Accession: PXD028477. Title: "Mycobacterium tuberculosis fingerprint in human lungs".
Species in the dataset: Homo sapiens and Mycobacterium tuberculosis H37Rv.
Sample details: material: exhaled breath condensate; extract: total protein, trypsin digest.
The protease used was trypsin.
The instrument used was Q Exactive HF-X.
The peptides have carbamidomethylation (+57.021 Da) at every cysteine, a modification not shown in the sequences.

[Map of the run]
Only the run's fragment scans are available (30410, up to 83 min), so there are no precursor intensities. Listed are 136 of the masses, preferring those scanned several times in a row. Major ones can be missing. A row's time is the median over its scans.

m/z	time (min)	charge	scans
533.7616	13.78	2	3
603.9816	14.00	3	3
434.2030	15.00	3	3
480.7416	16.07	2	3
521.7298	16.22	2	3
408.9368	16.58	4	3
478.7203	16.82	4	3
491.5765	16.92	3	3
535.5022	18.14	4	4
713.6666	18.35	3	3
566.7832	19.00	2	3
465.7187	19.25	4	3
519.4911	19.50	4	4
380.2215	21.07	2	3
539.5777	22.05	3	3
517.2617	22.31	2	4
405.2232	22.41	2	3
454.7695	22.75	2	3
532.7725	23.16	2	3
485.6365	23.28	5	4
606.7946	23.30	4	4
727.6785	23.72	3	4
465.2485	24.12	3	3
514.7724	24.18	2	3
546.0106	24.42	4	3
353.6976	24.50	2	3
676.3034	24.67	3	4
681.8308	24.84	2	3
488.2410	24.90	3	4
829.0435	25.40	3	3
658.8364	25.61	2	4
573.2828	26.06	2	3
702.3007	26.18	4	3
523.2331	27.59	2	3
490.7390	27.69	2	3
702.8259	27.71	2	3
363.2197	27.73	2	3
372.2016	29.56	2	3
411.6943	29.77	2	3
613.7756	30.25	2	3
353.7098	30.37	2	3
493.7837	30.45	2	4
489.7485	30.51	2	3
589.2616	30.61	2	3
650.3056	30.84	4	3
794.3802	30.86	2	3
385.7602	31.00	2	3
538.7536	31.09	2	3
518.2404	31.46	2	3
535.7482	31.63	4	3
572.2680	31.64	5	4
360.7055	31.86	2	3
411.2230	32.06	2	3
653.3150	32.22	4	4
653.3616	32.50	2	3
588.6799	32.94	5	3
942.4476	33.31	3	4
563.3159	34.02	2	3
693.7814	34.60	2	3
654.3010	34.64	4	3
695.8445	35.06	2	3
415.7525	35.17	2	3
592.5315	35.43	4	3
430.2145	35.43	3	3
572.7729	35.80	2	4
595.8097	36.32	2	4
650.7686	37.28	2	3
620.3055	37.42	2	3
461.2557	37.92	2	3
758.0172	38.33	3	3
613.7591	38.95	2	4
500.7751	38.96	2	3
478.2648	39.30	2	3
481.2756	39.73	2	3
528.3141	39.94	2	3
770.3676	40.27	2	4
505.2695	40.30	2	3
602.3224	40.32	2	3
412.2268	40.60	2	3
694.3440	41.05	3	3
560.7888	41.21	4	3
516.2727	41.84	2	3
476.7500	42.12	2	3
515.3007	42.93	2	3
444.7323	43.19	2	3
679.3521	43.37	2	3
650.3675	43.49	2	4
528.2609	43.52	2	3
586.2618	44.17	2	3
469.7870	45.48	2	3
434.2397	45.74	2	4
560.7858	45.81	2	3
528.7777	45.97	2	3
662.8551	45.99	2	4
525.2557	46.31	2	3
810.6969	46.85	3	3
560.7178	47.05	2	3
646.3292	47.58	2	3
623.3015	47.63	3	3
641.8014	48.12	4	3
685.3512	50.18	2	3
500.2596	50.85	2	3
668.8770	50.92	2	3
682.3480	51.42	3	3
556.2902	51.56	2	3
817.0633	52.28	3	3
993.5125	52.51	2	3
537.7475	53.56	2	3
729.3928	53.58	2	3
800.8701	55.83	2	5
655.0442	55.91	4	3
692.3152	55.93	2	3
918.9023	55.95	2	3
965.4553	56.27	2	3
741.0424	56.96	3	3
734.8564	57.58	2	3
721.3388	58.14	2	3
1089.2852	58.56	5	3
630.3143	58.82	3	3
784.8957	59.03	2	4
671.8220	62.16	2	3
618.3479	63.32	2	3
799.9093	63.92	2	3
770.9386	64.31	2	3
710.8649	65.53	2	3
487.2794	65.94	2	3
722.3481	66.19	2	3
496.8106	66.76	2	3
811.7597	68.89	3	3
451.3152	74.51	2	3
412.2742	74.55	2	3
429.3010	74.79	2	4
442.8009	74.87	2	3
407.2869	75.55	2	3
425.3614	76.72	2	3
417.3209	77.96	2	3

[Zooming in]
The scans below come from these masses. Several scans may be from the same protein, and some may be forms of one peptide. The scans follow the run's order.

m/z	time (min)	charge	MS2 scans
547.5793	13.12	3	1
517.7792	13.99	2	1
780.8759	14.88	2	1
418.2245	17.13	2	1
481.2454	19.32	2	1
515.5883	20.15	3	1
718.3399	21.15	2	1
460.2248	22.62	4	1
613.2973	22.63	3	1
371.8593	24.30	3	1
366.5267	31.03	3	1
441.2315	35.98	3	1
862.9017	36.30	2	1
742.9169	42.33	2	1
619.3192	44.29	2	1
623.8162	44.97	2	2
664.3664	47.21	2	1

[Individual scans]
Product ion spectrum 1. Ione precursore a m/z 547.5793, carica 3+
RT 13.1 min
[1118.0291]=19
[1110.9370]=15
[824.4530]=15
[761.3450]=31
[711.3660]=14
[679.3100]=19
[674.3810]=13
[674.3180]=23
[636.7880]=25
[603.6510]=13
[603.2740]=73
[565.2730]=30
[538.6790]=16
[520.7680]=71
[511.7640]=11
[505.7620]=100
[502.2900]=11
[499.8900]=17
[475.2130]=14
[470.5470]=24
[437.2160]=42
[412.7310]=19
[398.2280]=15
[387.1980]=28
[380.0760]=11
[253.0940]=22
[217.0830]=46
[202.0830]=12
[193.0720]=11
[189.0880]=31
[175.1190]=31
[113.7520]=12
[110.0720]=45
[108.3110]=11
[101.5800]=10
Candidates:
#1 HDLAQNSNSASEPDR (very high)
Source protein: Pyruvate dehydrogenase E1 component (aceE, P9WIS9)
Peak identities:
imm H: 110.0720
y(1): 175.1190
b(2): 253.0940
y(3): 387.1980
b(4): 437.2160
b(9)-H2O++: 475.2130
b(5): 565.2730
y(5): 603.2740
y(6): 674.3180
b(6): 679.3100
y(7): 761.3450

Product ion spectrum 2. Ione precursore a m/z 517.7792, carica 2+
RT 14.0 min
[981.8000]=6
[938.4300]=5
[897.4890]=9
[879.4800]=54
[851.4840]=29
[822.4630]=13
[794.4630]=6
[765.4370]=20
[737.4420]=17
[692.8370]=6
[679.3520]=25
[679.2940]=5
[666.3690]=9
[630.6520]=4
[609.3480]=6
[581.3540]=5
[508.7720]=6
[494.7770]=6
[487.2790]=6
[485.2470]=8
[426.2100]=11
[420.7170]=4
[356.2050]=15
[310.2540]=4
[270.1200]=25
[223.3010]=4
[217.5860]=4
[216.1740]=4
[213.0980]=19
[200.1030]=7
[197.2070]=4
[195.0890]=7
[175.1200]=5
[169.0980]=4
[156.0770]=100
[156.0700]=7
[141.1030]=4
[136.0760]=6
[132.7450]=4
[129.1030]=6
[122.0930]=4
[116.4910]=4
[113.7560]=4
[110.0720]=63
Candidates:
#1 AQRPGVGVGGH (very high)
Source protein: Pyruvate dehydrogenase E1 component (aceE, P9WIS9)
Peak identities:
imm H: 110.0720
y(1): 156.0770
y(2)-H2O: 195.0890
b(2): 200.1030
y(2): 213.0980
y(3): 270.1200
b(3): 356.2050
y(5): 426.2100
p-H2O++: 508.7720
a(6): 581.3540
b(6): 609.3480
b(7): 666.3690
y(8): 679.3520
a(8): 737.4420
b(8): 765.4370
a(9): 794.4630
b(9): 822.4630
a(10): 851.4840
b(10): 879.4800

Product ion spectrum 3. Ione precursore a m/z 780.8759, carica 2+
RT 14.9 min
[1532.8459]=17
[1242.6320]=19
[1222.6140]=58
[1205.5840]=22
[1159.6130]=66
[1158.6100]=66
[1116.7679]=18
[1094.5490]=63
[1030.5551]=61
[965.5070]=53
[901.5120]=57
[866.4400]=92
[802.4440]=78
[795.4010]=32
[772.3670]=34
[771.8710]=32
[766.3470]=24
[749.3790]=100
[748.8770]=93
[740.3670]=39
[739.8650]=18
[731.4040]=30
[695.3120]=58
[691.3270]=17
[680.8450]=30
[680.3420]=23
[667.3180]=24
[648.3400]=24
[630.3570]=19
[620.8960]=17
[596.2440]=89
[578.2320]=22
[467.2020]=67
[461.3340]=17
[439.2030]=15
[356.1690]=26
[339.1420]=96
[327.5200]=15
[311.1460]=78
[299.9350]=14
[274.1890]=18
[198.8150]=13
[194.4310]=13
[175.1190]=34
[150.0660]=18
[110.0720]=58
Candidates:
#1 GSGHQEVATTM(ox)ATVR (very high)
Source protein: Pyruvate dehydrogenase E1 component (aceE, P9WIS9)
Peak identities:
imm H: 110.0720
y(1): 175.1190
y(2): 274.1890
a(4): 311.1460
b(4): 339.1420
a(5): 439.2030
b(5): 467.2020
b(6)-H2O: 578.2320
b(6): 596.2440
y(6)-CH4SO: 630.3570
y(12)-CH4SO++: 648.3400
a(7): 667.3180
y(12)++: 680.3420
y(12)++ isotope: 680.8450
b(7): 695.3120
y(7)-CH4SO: 731.4040
p-CH4SO++: 748.8770
p-CH4SO++ isotope: 749.3790
b(8): 766.3470
p-H2O++: 771.8710
p-NH3++: 772.3670
y(7): 795.4010
y(8)-CH4SO: 802.4440
y(8): 866.4400
y(9)-CH4SO: 901.5120
y(9): 965.5070
y(10)-CH4SO: 1030.5551
y(10): 1094.5490
y(11)-CH4SO: 1158.6100
y(11)-CH4SO isotope: 1159.6130
y(11)-NH3: 1205.5840
y(11): 1222.6140

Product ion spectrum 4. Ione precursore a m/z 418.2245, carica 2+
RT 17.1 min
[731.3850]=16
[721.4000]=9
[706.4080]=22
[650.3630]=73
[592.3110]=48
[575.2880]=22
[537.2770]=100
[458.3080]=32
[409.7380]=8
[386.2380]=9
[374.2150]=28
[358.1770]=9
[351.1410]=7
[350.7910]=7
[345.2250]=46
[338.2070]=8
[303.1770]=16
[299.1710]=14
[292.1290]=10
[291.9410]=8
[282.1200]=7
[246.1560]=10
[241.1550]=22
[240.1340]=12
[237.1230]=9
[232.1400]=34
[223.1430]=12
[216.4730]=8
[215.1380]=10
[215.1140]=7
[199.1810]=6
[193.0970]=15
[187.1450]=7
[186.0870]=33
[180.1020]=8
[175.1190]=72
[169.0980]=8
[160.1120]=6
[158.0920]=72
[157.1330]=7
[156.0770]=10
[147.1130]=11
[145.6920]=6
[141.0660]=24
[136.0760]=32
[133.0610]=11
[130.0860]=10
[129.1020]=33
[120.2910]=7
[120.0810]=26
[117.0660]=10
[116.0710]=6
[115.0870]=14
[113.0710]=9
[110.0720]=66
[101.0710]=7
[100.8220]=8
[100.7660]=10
Candidates:
#1 NAIYQAR (very high)
Source protein: Pyruvate dehydrogenase E1 component (aceE, P9WIS9)
Peak identities:
imm Q: 101.0710
imm Y: 136.0760
a(2): 158.0920
y(1): 175.1190
b(2): 186.0870
y(2): 246.1560
b(3): 299.1710
y(3): 374.2150
y(4): 537.2770
y(5): 650.3630
y(6): 721.4000

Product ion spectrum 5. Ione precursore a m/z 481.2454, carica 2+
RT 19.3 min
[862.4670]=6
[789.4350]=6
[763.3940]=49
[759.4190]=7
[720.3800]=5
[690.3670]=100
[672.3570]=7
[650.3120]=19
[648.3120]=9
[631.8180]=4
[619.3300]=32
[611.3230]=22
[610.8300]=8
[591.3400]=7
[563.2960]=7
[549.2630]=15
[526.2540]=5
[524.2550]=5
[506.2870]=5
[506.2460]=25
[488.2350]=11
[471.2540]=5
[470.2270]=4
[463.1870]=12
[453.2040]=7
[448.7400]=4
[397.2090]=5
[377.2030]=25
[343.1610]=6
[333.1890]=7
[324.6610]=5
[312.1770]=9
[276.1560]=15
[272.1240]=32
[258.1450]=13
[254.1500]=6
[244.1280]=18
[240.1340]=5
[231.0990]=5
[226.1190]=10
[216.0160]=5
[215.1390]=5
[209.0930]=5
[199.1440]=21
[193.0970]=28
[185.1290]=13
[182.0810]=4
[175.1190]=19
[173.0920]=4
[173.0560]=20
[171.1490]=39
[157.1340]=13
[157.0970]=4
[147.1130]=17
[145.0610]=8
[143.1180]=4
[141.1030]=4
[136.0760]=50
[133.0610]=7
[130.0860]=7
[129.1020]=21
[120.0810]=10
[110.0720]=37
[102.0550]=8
Candidates:
#1 DGVAIETEK (very high)
Source protein: Pyruvate dehydrogenase E1 component (aceE, P9WIS9)
Peak identities:
imm E: 102.0550
y(1)-H2O: 129.1020
y(1)-NH3: 130.0860
a(2): 145.0610
y(1): 147.1130
b(2): 173.0560
a(3): 244.1280
y(2)-H2O: 258.1450
b(3): 272.1240
y(2): 276.1560
b(4): 343.1610
y(3): 377.2030
y(4)-H2O: 488.2350
y(4): 506.2460
y(5): 619.3300
y(6)-H2O: 672.3570
y(6): 690.3670
y(7): 789.4350
Another precursor seems to contribute: VVLTTDSAR (2+), giving y(1) 175.1190, b(2) 199.1440, y(3) 333.1890, y(5) 549.2630, y(6) 650.3120, y(7) 763.3940, y(8) 862.4670

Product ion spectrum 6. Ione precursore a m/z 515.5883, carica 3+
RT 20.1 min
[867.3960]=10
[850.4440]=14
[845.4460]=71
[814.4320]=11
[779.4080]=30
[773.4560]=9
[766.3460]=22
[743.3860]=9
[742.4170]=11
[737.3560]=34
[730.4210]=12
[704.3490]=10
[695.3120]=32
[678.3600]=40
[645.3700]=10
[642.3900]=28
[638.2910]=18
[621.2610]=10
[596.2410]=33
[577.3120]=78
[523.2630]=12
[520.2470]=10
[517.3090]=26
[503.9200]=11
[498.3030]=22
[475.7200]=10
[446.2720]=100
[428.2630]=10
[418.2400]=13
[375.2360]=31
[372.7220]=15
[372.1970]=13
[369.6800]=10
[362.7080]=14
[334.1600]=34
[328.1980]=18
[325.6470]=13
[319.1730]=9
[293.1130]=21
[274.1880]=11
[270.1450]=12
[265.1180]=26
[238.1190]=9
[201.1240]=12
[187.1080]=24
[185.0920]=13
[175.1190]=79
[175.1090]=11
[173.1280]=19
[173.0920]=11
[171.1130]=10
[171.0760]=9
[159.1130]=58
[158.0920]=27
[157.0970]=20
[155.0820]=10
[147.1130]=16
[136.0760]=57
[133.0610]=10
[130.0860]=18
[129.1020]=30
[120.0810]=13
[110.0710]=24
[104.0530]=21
Compared with scan 3, the neutral mass is about 15.99 Da lighter. Shared peaks include scan 3's b(6), b(7), b(8), y(1) and y(2). Moved by the same mass: scan 3's y(7) to 779.4080, y(8) to 850.4440.
Candidates:
#1 GSGHQEVATTMATVR (very high)
Source protein: Pyruvate dehydrogenase E1 component (aceE, P9WIS9)
Peak identities:
imm M: 104.0530
imm H: 110.0710
y(1)-NH3: 158.0920
y(1): 175.1190
y(2): 274.1880
y(3): 375.2360
y(4)-H2O: 428.2630
y(4): 446.2720
b(10)-H2O++: 475.7200
y(5): 577.3120
b(6): 596.2410
y(6): 678.3600
b(7): 695.3120
b(8): 766.3460
y(7): 779.4080
y(8): 850.4440
b(9): 867.3960

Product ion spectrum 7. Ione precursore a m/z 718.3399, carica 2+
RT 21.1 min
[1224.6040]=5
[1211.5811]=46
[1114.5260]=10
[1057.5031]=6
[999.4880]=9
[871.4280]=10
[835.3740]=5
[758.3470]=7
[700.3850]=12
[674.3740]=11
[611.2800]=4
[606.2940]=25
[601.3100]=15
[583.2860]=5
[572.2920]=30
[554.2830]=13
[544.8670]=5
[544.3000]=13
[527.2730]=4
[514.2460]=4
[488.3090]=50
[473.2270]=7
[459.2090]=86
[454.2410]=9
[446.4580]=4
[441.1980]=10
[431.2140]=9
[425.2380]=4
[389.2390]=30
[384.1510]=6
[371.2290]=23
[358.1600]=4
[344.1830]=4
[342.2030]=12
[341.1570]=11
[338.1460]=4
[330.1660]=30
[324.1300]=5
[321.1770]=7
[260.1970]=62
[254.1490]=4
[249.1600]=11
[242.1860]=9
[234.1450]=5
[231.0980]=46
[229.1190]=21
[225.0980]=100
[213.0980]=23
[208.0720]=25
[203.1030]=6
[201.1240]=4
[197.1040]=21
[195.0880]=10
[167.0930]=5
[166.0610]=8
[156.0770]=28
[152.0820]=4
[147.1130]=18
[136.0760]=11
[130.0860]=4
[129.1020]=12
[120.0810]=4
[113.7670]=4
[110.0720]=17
Candidates:
#1 SHPGGGDQVFIQGH (very high)
Source protein: Pyruvate dehydrogenase E1 component (aceE, P9WIS9)
Peak identities:
imm H: 110.0720
imm F: 120.0810
y(1): 156.0770
y(2)-H2O: 195.0880
a(2): 197.1040
y(2): 213.0980
b(2): 225.0980
y(3)-NH3: 324.1300
y(3): 341.1570
PGGGD internal: 384.1510
y(4): 454.2410
y(5): 601.3100
y(12)++: 606.2940
y(6): 700.3850
b(9): 835.3740
y(10): 1057.5031
y(11): 1114.5260
y(12): 1211.5811

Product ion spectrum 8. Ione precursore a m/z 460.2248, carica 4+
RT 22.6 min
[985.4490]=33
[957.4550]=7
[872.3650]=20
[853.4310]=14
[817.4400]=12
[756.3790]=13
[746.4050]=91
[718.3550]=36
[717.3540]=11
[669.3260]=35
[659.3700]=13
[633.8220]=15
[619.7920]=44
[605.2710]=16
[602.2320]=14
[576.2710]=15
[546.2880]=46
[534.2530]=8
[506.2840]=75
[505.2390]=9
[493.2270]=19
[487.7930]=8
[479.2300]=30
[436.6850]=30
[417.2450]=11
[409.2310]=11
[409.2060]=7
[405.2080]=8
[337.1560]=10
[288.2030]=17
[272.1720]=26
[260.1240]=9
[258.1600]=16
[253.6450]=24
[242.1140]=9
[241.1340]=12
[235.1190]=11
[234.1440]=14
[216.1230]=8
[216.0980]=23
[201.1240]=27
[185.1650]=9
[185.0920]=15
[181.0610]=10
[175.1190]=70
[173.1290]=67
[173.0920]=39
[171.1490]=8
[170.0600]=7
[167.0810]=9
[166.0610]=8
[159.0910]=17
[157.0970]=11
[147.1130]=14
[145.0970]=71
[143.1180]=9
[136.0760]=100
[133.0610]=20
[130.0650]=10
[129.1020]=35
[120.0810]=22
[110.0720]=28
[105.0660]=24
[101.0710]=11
Candidates:
#1 (pyro)-QEHSHVGGGLPSYPHPR (very high)
Source protein: Pyruvate dehydrogenase E1 component (aceE, P9WIS9)
Peak identities:
imm Q: 101.0710
imm H: 110.0720
imm Y: 136.0760
y(1): 175.1190
b(3)-NH3++: 181.0610
y(4)++: 253.6450
y(2): 272.1720
y(3): 409.2310
b(9)++: 436.6850
b(10)++: 493.2270
y(4): 506.2840
b(12)-H2O++: 576.2710
b(5): 602.2320
y(6): 756.3790
y(7): 853.4310
b(9): 872.3650
a(10): 957.4550
b(10): 985.4490

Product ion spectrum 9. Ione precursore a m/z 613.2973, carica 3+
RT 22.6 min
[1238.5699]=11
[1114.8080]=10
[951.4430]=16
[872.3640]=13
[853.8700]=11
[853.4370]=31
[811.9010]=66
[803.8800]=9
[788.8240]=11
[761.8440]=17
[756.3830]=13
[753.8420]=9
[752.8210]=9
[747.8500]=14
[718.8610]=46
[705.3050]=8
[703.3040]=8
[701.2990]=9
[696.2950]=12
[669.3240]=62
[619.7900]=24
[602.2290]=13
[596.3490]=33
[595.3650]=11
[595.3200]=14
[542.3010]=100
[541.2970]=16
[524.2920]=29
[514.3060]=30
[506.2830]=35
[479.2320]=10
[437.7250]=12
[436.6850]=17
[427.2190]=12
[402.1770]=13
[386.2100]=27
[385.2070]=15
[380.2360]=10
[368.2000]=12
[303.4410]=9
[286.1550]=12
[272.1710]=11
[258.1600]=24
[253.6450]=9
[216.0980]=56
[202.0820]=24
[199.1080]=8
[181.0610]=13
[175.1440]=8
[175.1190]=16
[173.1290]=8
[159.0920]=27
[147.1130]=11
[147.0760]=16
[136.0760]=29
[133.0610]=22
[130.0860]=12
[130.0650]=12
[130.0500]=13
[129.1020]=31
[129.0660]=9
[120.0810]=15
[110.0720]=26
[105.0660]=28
Same neutral mass as scan 8, in a different charge state and at about the same time. Recurring here: that scan's b(9), b(9)++, y(1), y(2), y(4), y(4)++, y(6) and y(7).
Candidates:
#1 (pyro)-QEHSHVGGGLPSYPHPR (very high)
Source protein: Pyruvate dehydrogenase E1 component (aceE, P9WIS9)
Peak identities:
imm H: 110.0720
imm Y: 136.0760
y(1): 175.1190
b(3)-NH3++: 181.0610
y(4)++: 253.6450
y(2): 272.1710
y(7)++: 427.2190
b(9)++: 436.6850
y(4): 506.2830
b(5): 602.2290
b(6): 701.2990
y(6): 756.3830
y(7): 853.4370
b(9): 872.3640

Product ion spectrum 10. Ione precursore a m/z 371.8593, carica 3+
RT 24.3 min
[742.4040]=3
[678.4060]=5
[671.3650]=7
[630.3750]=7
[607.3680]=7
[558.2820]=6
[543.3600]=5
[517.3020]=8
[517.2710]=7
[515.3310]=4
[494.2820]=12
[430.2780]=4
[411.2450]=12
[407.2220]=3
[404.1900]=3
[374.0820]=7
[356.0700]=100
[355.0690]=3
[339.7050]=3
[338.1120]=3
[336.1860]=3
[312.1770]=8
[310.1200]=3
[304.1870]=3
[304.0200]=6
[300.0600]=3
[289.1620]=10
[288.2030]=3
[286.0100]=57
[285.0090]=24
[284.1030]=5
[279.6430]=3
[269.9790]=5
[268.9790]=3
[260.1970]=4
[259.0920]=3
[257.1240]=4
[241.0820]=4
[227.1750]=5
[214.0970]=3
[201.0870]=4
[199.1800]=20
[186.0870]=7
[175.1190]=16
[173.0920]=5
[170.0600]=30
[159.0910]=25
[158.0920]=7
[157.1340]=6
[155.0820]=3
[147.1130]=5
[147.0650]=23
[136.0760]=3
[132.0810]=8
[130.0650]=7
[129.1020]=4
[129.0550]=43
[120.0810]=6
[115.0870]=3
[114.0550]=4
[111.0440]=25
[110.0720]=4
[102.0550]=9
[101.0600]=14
Candidates:
#1 WNAAIM(ox)VHR (very high)
Source protein: Pyruvate dehydrogenase E1 component (aceE, P9WIS9)
Peak identities:
imm H: 110.0720
y(1)-NH3: 158.0920
imm W: 159.0910
y(1): 175.1190
y(4)++: 279.6430
b(2)-NH3: 284.1030
y(5)-CH4SO++: 304.1870
y(2): 312.1770
y(5)++: 336.1860
y(7)++: 407.2220
y(3): 411.2450
y(4)-CH4SO: 494.2820
y(4): 558.2820
y(5)-CH4SO: 607.3680
y(5): 671.3650
y(6)-CH4SO: 678.4060
y(6): 742.4040

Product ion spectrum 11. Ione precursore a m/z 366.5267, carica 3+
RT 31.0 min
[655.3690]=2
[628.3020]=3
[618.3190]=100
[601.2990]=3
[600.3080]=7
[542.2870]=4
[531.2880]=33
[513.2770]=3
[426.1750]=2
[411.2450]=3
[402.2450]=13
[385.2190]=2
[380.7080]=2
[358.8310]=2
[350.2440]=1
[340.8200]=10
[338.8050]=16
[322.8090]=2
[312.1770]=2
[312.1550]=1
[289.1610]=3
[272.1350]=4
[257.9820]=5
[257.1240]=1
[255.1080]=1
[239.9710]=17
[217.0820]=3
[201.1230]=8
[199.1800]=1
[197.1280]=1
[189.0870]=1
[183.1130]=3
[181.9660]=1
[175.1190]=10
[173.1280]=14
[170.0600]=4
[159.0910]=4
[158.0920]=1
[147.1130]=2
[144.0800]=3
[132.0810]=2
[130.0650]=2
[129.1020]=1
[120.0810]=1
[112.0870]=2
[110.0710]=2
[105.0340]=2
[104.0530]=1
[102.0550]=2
Against scan 10, this peptide measures about 16.00 Da lighter. The peaks in common include that scan's y(1), y(2) and y(3). Moved by the same mass: scan 10's y(4) to 542.2870, y(5) to 655.3690.
Candidates:
#1 WNAAIMVHR (high)
Source protein: Pyruvate dehydrogenase E1 component (aceE, P9WIS9)
Peak identities:
imm M: 104.0530
imm H: 110.0710
imm R-NH3: 112.0870
y(1)-NH3: 158.0920
imm W: 159.0910
y(1): 175.1190
y(2): 312.1770
y(3): 411.2450
b(4)-NH3: 426.1750
y(4): 542.2870
y(5): 655.3690

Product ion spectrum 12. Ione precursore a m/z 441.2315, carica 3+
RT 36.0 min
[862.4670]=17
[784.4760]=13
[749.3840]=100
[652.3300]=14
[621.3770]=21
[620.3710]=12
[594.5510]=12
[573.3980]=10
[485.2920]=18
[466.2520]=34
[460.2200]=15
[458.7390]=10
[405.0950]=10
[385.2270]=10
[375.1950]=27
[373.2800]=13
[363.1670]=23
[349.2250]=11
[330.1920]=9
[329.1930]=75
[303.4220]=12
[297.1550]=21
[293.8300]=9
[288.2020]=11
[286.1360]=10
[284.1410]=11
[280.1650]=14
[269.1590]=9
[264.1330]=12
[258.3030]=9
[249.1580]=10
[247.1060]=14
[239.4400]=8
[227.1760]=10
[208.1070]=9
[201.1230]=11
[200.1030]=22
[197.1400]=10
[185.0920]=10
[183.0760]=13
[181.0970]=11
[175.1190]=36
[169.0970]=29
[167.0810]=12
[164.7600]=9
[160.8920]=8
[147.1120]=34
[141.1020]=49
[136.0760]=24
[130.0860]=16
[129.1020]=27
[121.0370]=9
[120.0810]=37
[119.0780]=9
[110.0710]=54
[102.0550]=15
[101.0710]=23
Candidates:
#1 PAQYLPWHPGR (very high)
Source protein: Phenylalanine--tRNA ligase beta subunit (pheT, P9WFU1)
Peak identities:
imm Q: 101.0710
imm H: 110.0710
imm Y: 136.0760
a(2): 141.1020
b(2): 169.0970
y(1): 175.1190
AQ internal: 200.1030
a(3): 269.1590
PW internal: 284.1410
b(3): 297.1550
y(3): 329.1930
AQY internal: 363.1670
y(6)++: 375.1950
b(4): 460.2200
y(4): 466.2520
y(5): 652.3300
y(6): 749.3840
y(7): 862.4670

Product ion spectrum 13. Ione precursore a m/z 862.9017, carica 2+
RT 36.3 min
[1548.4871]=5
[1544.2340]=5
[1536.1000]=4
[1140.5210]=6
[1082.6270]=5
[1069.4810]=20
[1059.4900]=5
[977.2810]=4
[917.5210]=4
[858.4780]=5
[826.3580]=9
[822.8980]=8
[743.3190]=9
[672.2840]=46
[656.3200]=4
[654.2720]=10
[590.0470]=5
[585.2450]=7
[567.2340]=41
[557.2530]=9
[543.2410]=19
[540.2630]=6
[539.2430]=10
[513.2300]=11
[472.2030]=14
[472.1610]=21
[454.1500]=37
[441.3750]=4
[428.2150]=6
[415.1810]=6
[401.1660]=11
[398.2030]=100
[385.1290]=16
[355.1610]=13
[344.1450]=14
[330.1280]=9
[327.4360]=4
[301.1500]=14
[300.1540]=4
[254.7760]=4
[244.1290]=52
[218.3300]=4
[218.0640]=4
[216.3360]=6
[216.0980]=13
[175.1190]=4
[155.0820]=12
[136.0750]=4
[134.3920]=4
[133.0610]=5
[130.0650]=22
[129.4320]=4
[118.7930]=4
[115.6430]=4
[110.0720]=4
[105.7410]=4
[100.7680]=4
Candidates:
#1 IDDVAAAPEQTTDPGPGA (high)
Source protein: Pyruvate dehydrogenase E1 component (aceE, P9WIS9)
Peak identities:
y(3): 244.1290
y(4): 301.1500
DDV internal: 330.1280
b(3): 344.1450
PEQ internal: 355.1610
y(5): 398.2030
DDVA internal: 401.1660
TTDP internal: 415.1810
y(6): 513.2300
PEQTT internal: 557.2530
b(7): 656.3200
PEQTTD internal: 672.2840
y(9)-NH3: 826.3580
y(11): 1069.4810
y(12): 1140.5210

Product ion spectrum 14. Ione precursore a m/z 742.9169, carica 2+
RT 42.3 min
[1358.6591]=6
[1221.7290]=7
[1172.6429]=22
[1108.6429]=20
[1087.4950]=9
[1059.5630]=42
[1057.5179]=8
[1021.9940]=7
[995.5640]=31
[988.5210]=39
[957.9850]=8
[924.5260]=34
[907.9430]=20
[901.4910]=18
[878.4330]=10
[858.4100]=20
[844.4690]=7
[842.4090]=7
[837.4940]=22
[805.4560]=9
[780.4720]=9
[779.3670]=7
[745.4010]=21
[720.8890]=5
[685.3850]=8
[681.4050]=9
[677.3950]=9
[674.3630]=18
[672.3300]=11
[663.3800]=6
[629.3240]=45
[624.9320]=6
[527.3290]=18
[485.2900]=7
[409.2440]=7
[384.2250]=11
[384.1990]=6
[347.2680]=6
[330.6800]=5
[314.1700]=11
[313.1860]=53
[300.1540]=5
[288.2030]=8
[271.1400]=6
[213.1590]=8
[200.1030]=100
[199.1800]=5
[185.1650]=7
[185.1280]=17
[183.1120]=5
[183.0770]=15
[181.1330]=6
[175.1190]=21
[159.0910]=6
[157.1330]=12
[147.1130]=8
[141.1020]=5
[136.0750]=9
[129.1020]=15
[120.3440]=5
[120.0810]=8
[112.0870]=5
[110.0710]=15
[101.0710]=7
Candidates:
#1 AQILASGVAM(ox)PAALR (very high)
Source protein: Pyruvate dehydrogenase E1 component (aceE, P9WIS9)
Peak identities:
imm Q: 101.0710
imm R-NH3: 112.0870
LA-CO internal: 157.1330
y(1): 175.1190
b(2)-NH3: 183.0770
LA internal: 185.1280
b(2): 200.1030
y(2): 288.2030
b(3): 313.1860
b(4)-NH3: 409.2440
y(5): 527.3290
y(6): 674.3630
y(7)-CH4SO: 681.4050
y(7): 745.4010
y(8)-CH4SO: 780.4720
y(9)-CH4SO: 837.4940
y(8): 844.4690
y(9): 901.4910
y(10)-CH4SO: 924.5260
y(10): 988.5210
y(11)-CH4SO: 995.5640
y(11): 1059.5630
y(12)-CH4SO: 1108.6429
y(12): 1172.6429
y(13)-CH4SO: 1221.7290

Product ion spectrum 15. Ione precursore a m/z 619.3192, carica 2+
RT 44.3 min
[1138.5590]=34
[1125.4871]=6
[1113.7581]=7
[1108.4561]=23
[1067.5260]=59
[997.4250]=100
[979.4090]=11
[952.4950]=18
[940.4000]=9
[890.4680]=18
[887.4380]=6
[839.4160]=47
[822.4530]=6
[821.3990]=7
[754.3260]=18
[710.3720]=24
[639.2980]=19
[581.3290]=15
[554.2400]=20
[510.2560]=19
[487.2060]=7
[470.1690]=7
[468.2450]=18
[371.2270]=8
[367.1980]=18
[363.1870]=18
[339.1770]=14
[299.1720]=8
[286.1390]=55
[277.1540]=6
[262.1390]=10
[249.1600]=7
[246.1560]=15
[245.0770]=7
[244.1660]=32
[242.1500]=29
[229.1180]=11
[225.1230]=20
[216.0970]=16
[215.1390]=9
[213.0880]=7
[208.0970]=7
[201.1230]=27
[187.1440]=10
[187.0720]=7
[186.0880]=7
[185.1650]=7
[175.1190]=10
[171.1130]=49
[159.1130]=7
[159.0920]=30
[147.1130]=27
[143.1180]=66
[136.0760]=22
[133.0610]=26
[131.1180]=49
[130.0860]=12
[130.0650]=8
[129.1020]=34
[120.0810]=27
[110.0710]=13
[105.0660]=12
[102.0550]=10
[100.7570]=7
Candidates:
#1 VADIEELTGYK (very high)
Source protein: Phenylalanine--tRNA ligase beta subunit (pheT, P9WFU1)
Peak identities:
imm E: 102.0550
y(1)-H2O: 129.1020
y(1)-NH3: 130.0860
imm Y: 136.0760
a(2): 143.1180
y(1): 147.1130
b(2): 171.1130
AD internal: 187.0720
LT-CO internal: 187.1440
DI-CO internal: 201.1230
LT internal: 215.1390
DI internal: 229.1180
b(3): 286.1390
y(3): 367.1980
y(4): 468.2450
DIEE internal: 487.2060
b(5)-H2O: 510.2560
y(5): 581.3290
b(6)-H2O: 639.2980
y(6): 710.3720
y(7)-H2O: 821.3990
y(7): 839.4160
y(8): 952.4950
y(9): 1067.5260
y(10): 1138.5590
Another precursor seems to contribute: LQGWDEFTDK (2+), giving b(2) 242.1500, y(2) 262.1390, b(3) 299.1720, y(3) 363.1870, y(6) 754.3260, y(7) 940.4000, y(8) 997.4250, y(9) 1125.4871

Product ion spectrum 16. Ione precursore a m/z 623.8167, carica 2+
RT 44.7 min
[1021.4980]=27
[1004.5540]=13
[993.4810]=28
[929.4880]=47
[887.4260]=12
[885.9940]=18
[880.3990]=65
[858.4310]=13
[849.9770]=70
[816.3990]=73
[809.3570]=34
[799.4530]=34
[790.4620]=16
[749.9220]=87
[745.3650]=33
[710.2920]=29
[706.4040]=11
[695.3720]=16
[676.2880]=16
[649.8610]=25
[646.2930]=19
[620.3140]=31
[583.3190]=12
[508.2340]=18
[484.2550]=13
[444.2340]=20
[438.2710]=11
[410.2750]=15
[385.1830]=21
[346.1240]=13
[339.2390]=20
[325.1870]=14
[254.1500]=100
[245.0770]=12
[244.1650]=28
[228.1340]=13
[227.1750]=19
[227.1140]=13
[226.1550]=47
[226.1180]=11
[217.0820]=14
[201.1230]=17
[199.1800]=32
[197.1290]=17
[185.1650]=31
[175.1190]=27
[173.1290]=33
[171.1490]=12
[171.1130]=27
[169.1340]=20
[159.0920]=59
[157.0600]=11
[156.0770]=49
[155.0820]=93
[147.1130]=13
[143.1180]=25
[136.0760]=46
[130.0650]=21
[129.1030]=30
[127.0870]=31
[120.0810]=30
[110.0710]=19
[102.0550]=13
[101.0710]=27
Candidates:
#1 GPVIAVSDWM(ox)R (very high)
Source protein: Pyruvate dehydrogenase E1 component (aceE, P9WIS9)
Peak identities:
a(2): 127.0870
b(2): 155.0820
imm W: 159.0920
y(1): 175.1190
a(3): 226.1550
b(3): 254.1500
a(5): 410.2750
b(5): 438.2710
y(3)-CH4SO: 444.2340
y(3): 508.2340
y(5)-CH4SO: 646.2930
y(5): 710.2920
y(6)-CH4SO: 745.3650
y(6): 809.3570
y(7)-CH4SO: 816.3990
y(7): 880.3990
y(8)-CH4SO: 929.4880
y(8): 993.4810

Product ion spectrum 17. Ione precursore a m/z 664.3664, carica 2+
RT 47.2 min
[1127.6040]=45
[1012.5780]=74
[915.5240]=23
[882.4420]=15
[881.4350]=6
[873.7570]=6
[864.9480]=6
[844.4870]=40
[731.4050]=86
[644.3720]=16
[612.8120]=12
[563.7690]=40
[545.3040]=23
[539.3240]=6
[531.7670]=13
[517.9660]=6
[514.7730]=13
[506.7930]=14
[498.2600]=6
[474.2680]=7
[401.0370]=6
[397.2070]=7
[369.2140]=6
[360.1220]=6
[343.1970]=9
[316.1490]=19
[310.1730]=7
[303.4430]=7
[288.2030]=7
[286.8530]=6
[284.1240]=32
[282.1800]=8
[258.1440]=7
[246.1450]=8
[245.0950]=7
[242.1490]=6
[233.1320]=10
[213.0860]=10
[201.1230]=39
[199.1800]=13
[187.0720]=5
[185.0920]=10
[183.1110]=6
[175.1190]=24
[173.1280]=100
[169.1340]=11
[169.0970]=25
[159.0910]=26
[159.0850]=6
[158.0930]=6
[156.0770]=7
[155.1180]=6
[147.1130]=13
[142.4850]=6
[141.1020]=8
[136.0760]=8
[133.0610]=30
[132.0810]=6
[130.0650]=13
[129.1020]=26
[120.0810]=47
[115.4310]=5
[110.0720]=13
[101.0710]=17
Candidates:
#1 TVDPAISVAALDR (very high)
Source protein: Phenylalanine--tRNA ligase beta subunit (pheT, P9WFU1)
Peak identities:
PA-CO internal: 141.1020
y(1)-NH3: 158.0930
PA internal: 169.0970
a(2): 173.1280
y(1): 175.1190
b(2)-H2O: 183.1110
DP-CO internal: 185.0920
b(2): 201.1230
DP internal: 213.0860
VAA internal: 242.1490
SVA internal: 258.1440
PAI internal: 282.1800
DPA internal: 284.1240
b(3): 316.1490
PAIS internal: 369.2140
DPAI internal: 397.2070
y(4): 474.2680
y(10)++: 506.7930
y(5): 545.3040
y(6): 644.3720
y(7): 731.4050
y(8): 844.4870
y(9): 915.5240
y(10): 1012.5780
y(11): 1127.6040

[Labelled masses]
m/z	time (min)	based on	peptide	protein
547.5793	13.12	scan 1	HDLAQNSNSASEPDR	aceE
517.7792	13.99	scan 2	AQRPGVGVGGH	aceE
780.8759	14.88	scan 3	GSGHQEVATTM(ox)ATVR	aceE
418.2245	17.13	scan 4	NAIYQAR	aceE
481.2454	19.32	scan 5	DGVAIETEK	aceE
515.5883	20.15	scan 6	GSGHQEVATTMATVR	aceE
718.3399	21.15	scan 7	SHPGGGDQVFIQGH	aceE
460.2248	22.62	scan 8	(pyro)-QEHSHVGGGLPSYPHPR	aceE
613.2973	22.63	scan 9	(pyro)-QEHSHVGGGLPSYPHPR	aceE
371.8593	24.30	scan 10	WNAAIM(ox)VHR	aceE
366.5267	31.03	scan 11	WNAAIMVHR	aceE
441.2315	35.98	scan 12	PAQYLPWHPGR	pheT
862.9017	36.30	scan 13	IDDVAAAPEQTTDPGPGA	aceE
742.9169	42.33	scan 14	AQILASGVAM(ox)PAALR	aceE
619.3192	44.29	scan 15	VADIEELTGYK	pheT
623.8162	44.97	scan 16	GPVIAVSDWM(ox)R	aceE
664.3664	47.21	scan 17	TVDPAISVAALDR	pheT

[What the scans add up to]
- Scans 1, 2, 3, 4, 5, 6, 7, 8, 9, 10, 11, 13, 14 and 16: 11 peptides of Pyruvate dehydrogenase E1 component (aceE, P9WIS9). These scans cover residues 8-22, 115-134, 157-170, 195-211, 230-236, 520-534, 762-776, 803-811, 833-843 and 913-930 of its 930 residues.
- Scans 12, 15 and 17: 3 peptides of Phenylalanine--tRNA ligase beta subunit (pheT, P9WFU1). These scans cover residues 55-65, 373-385 and 674-684 of its 831 residues.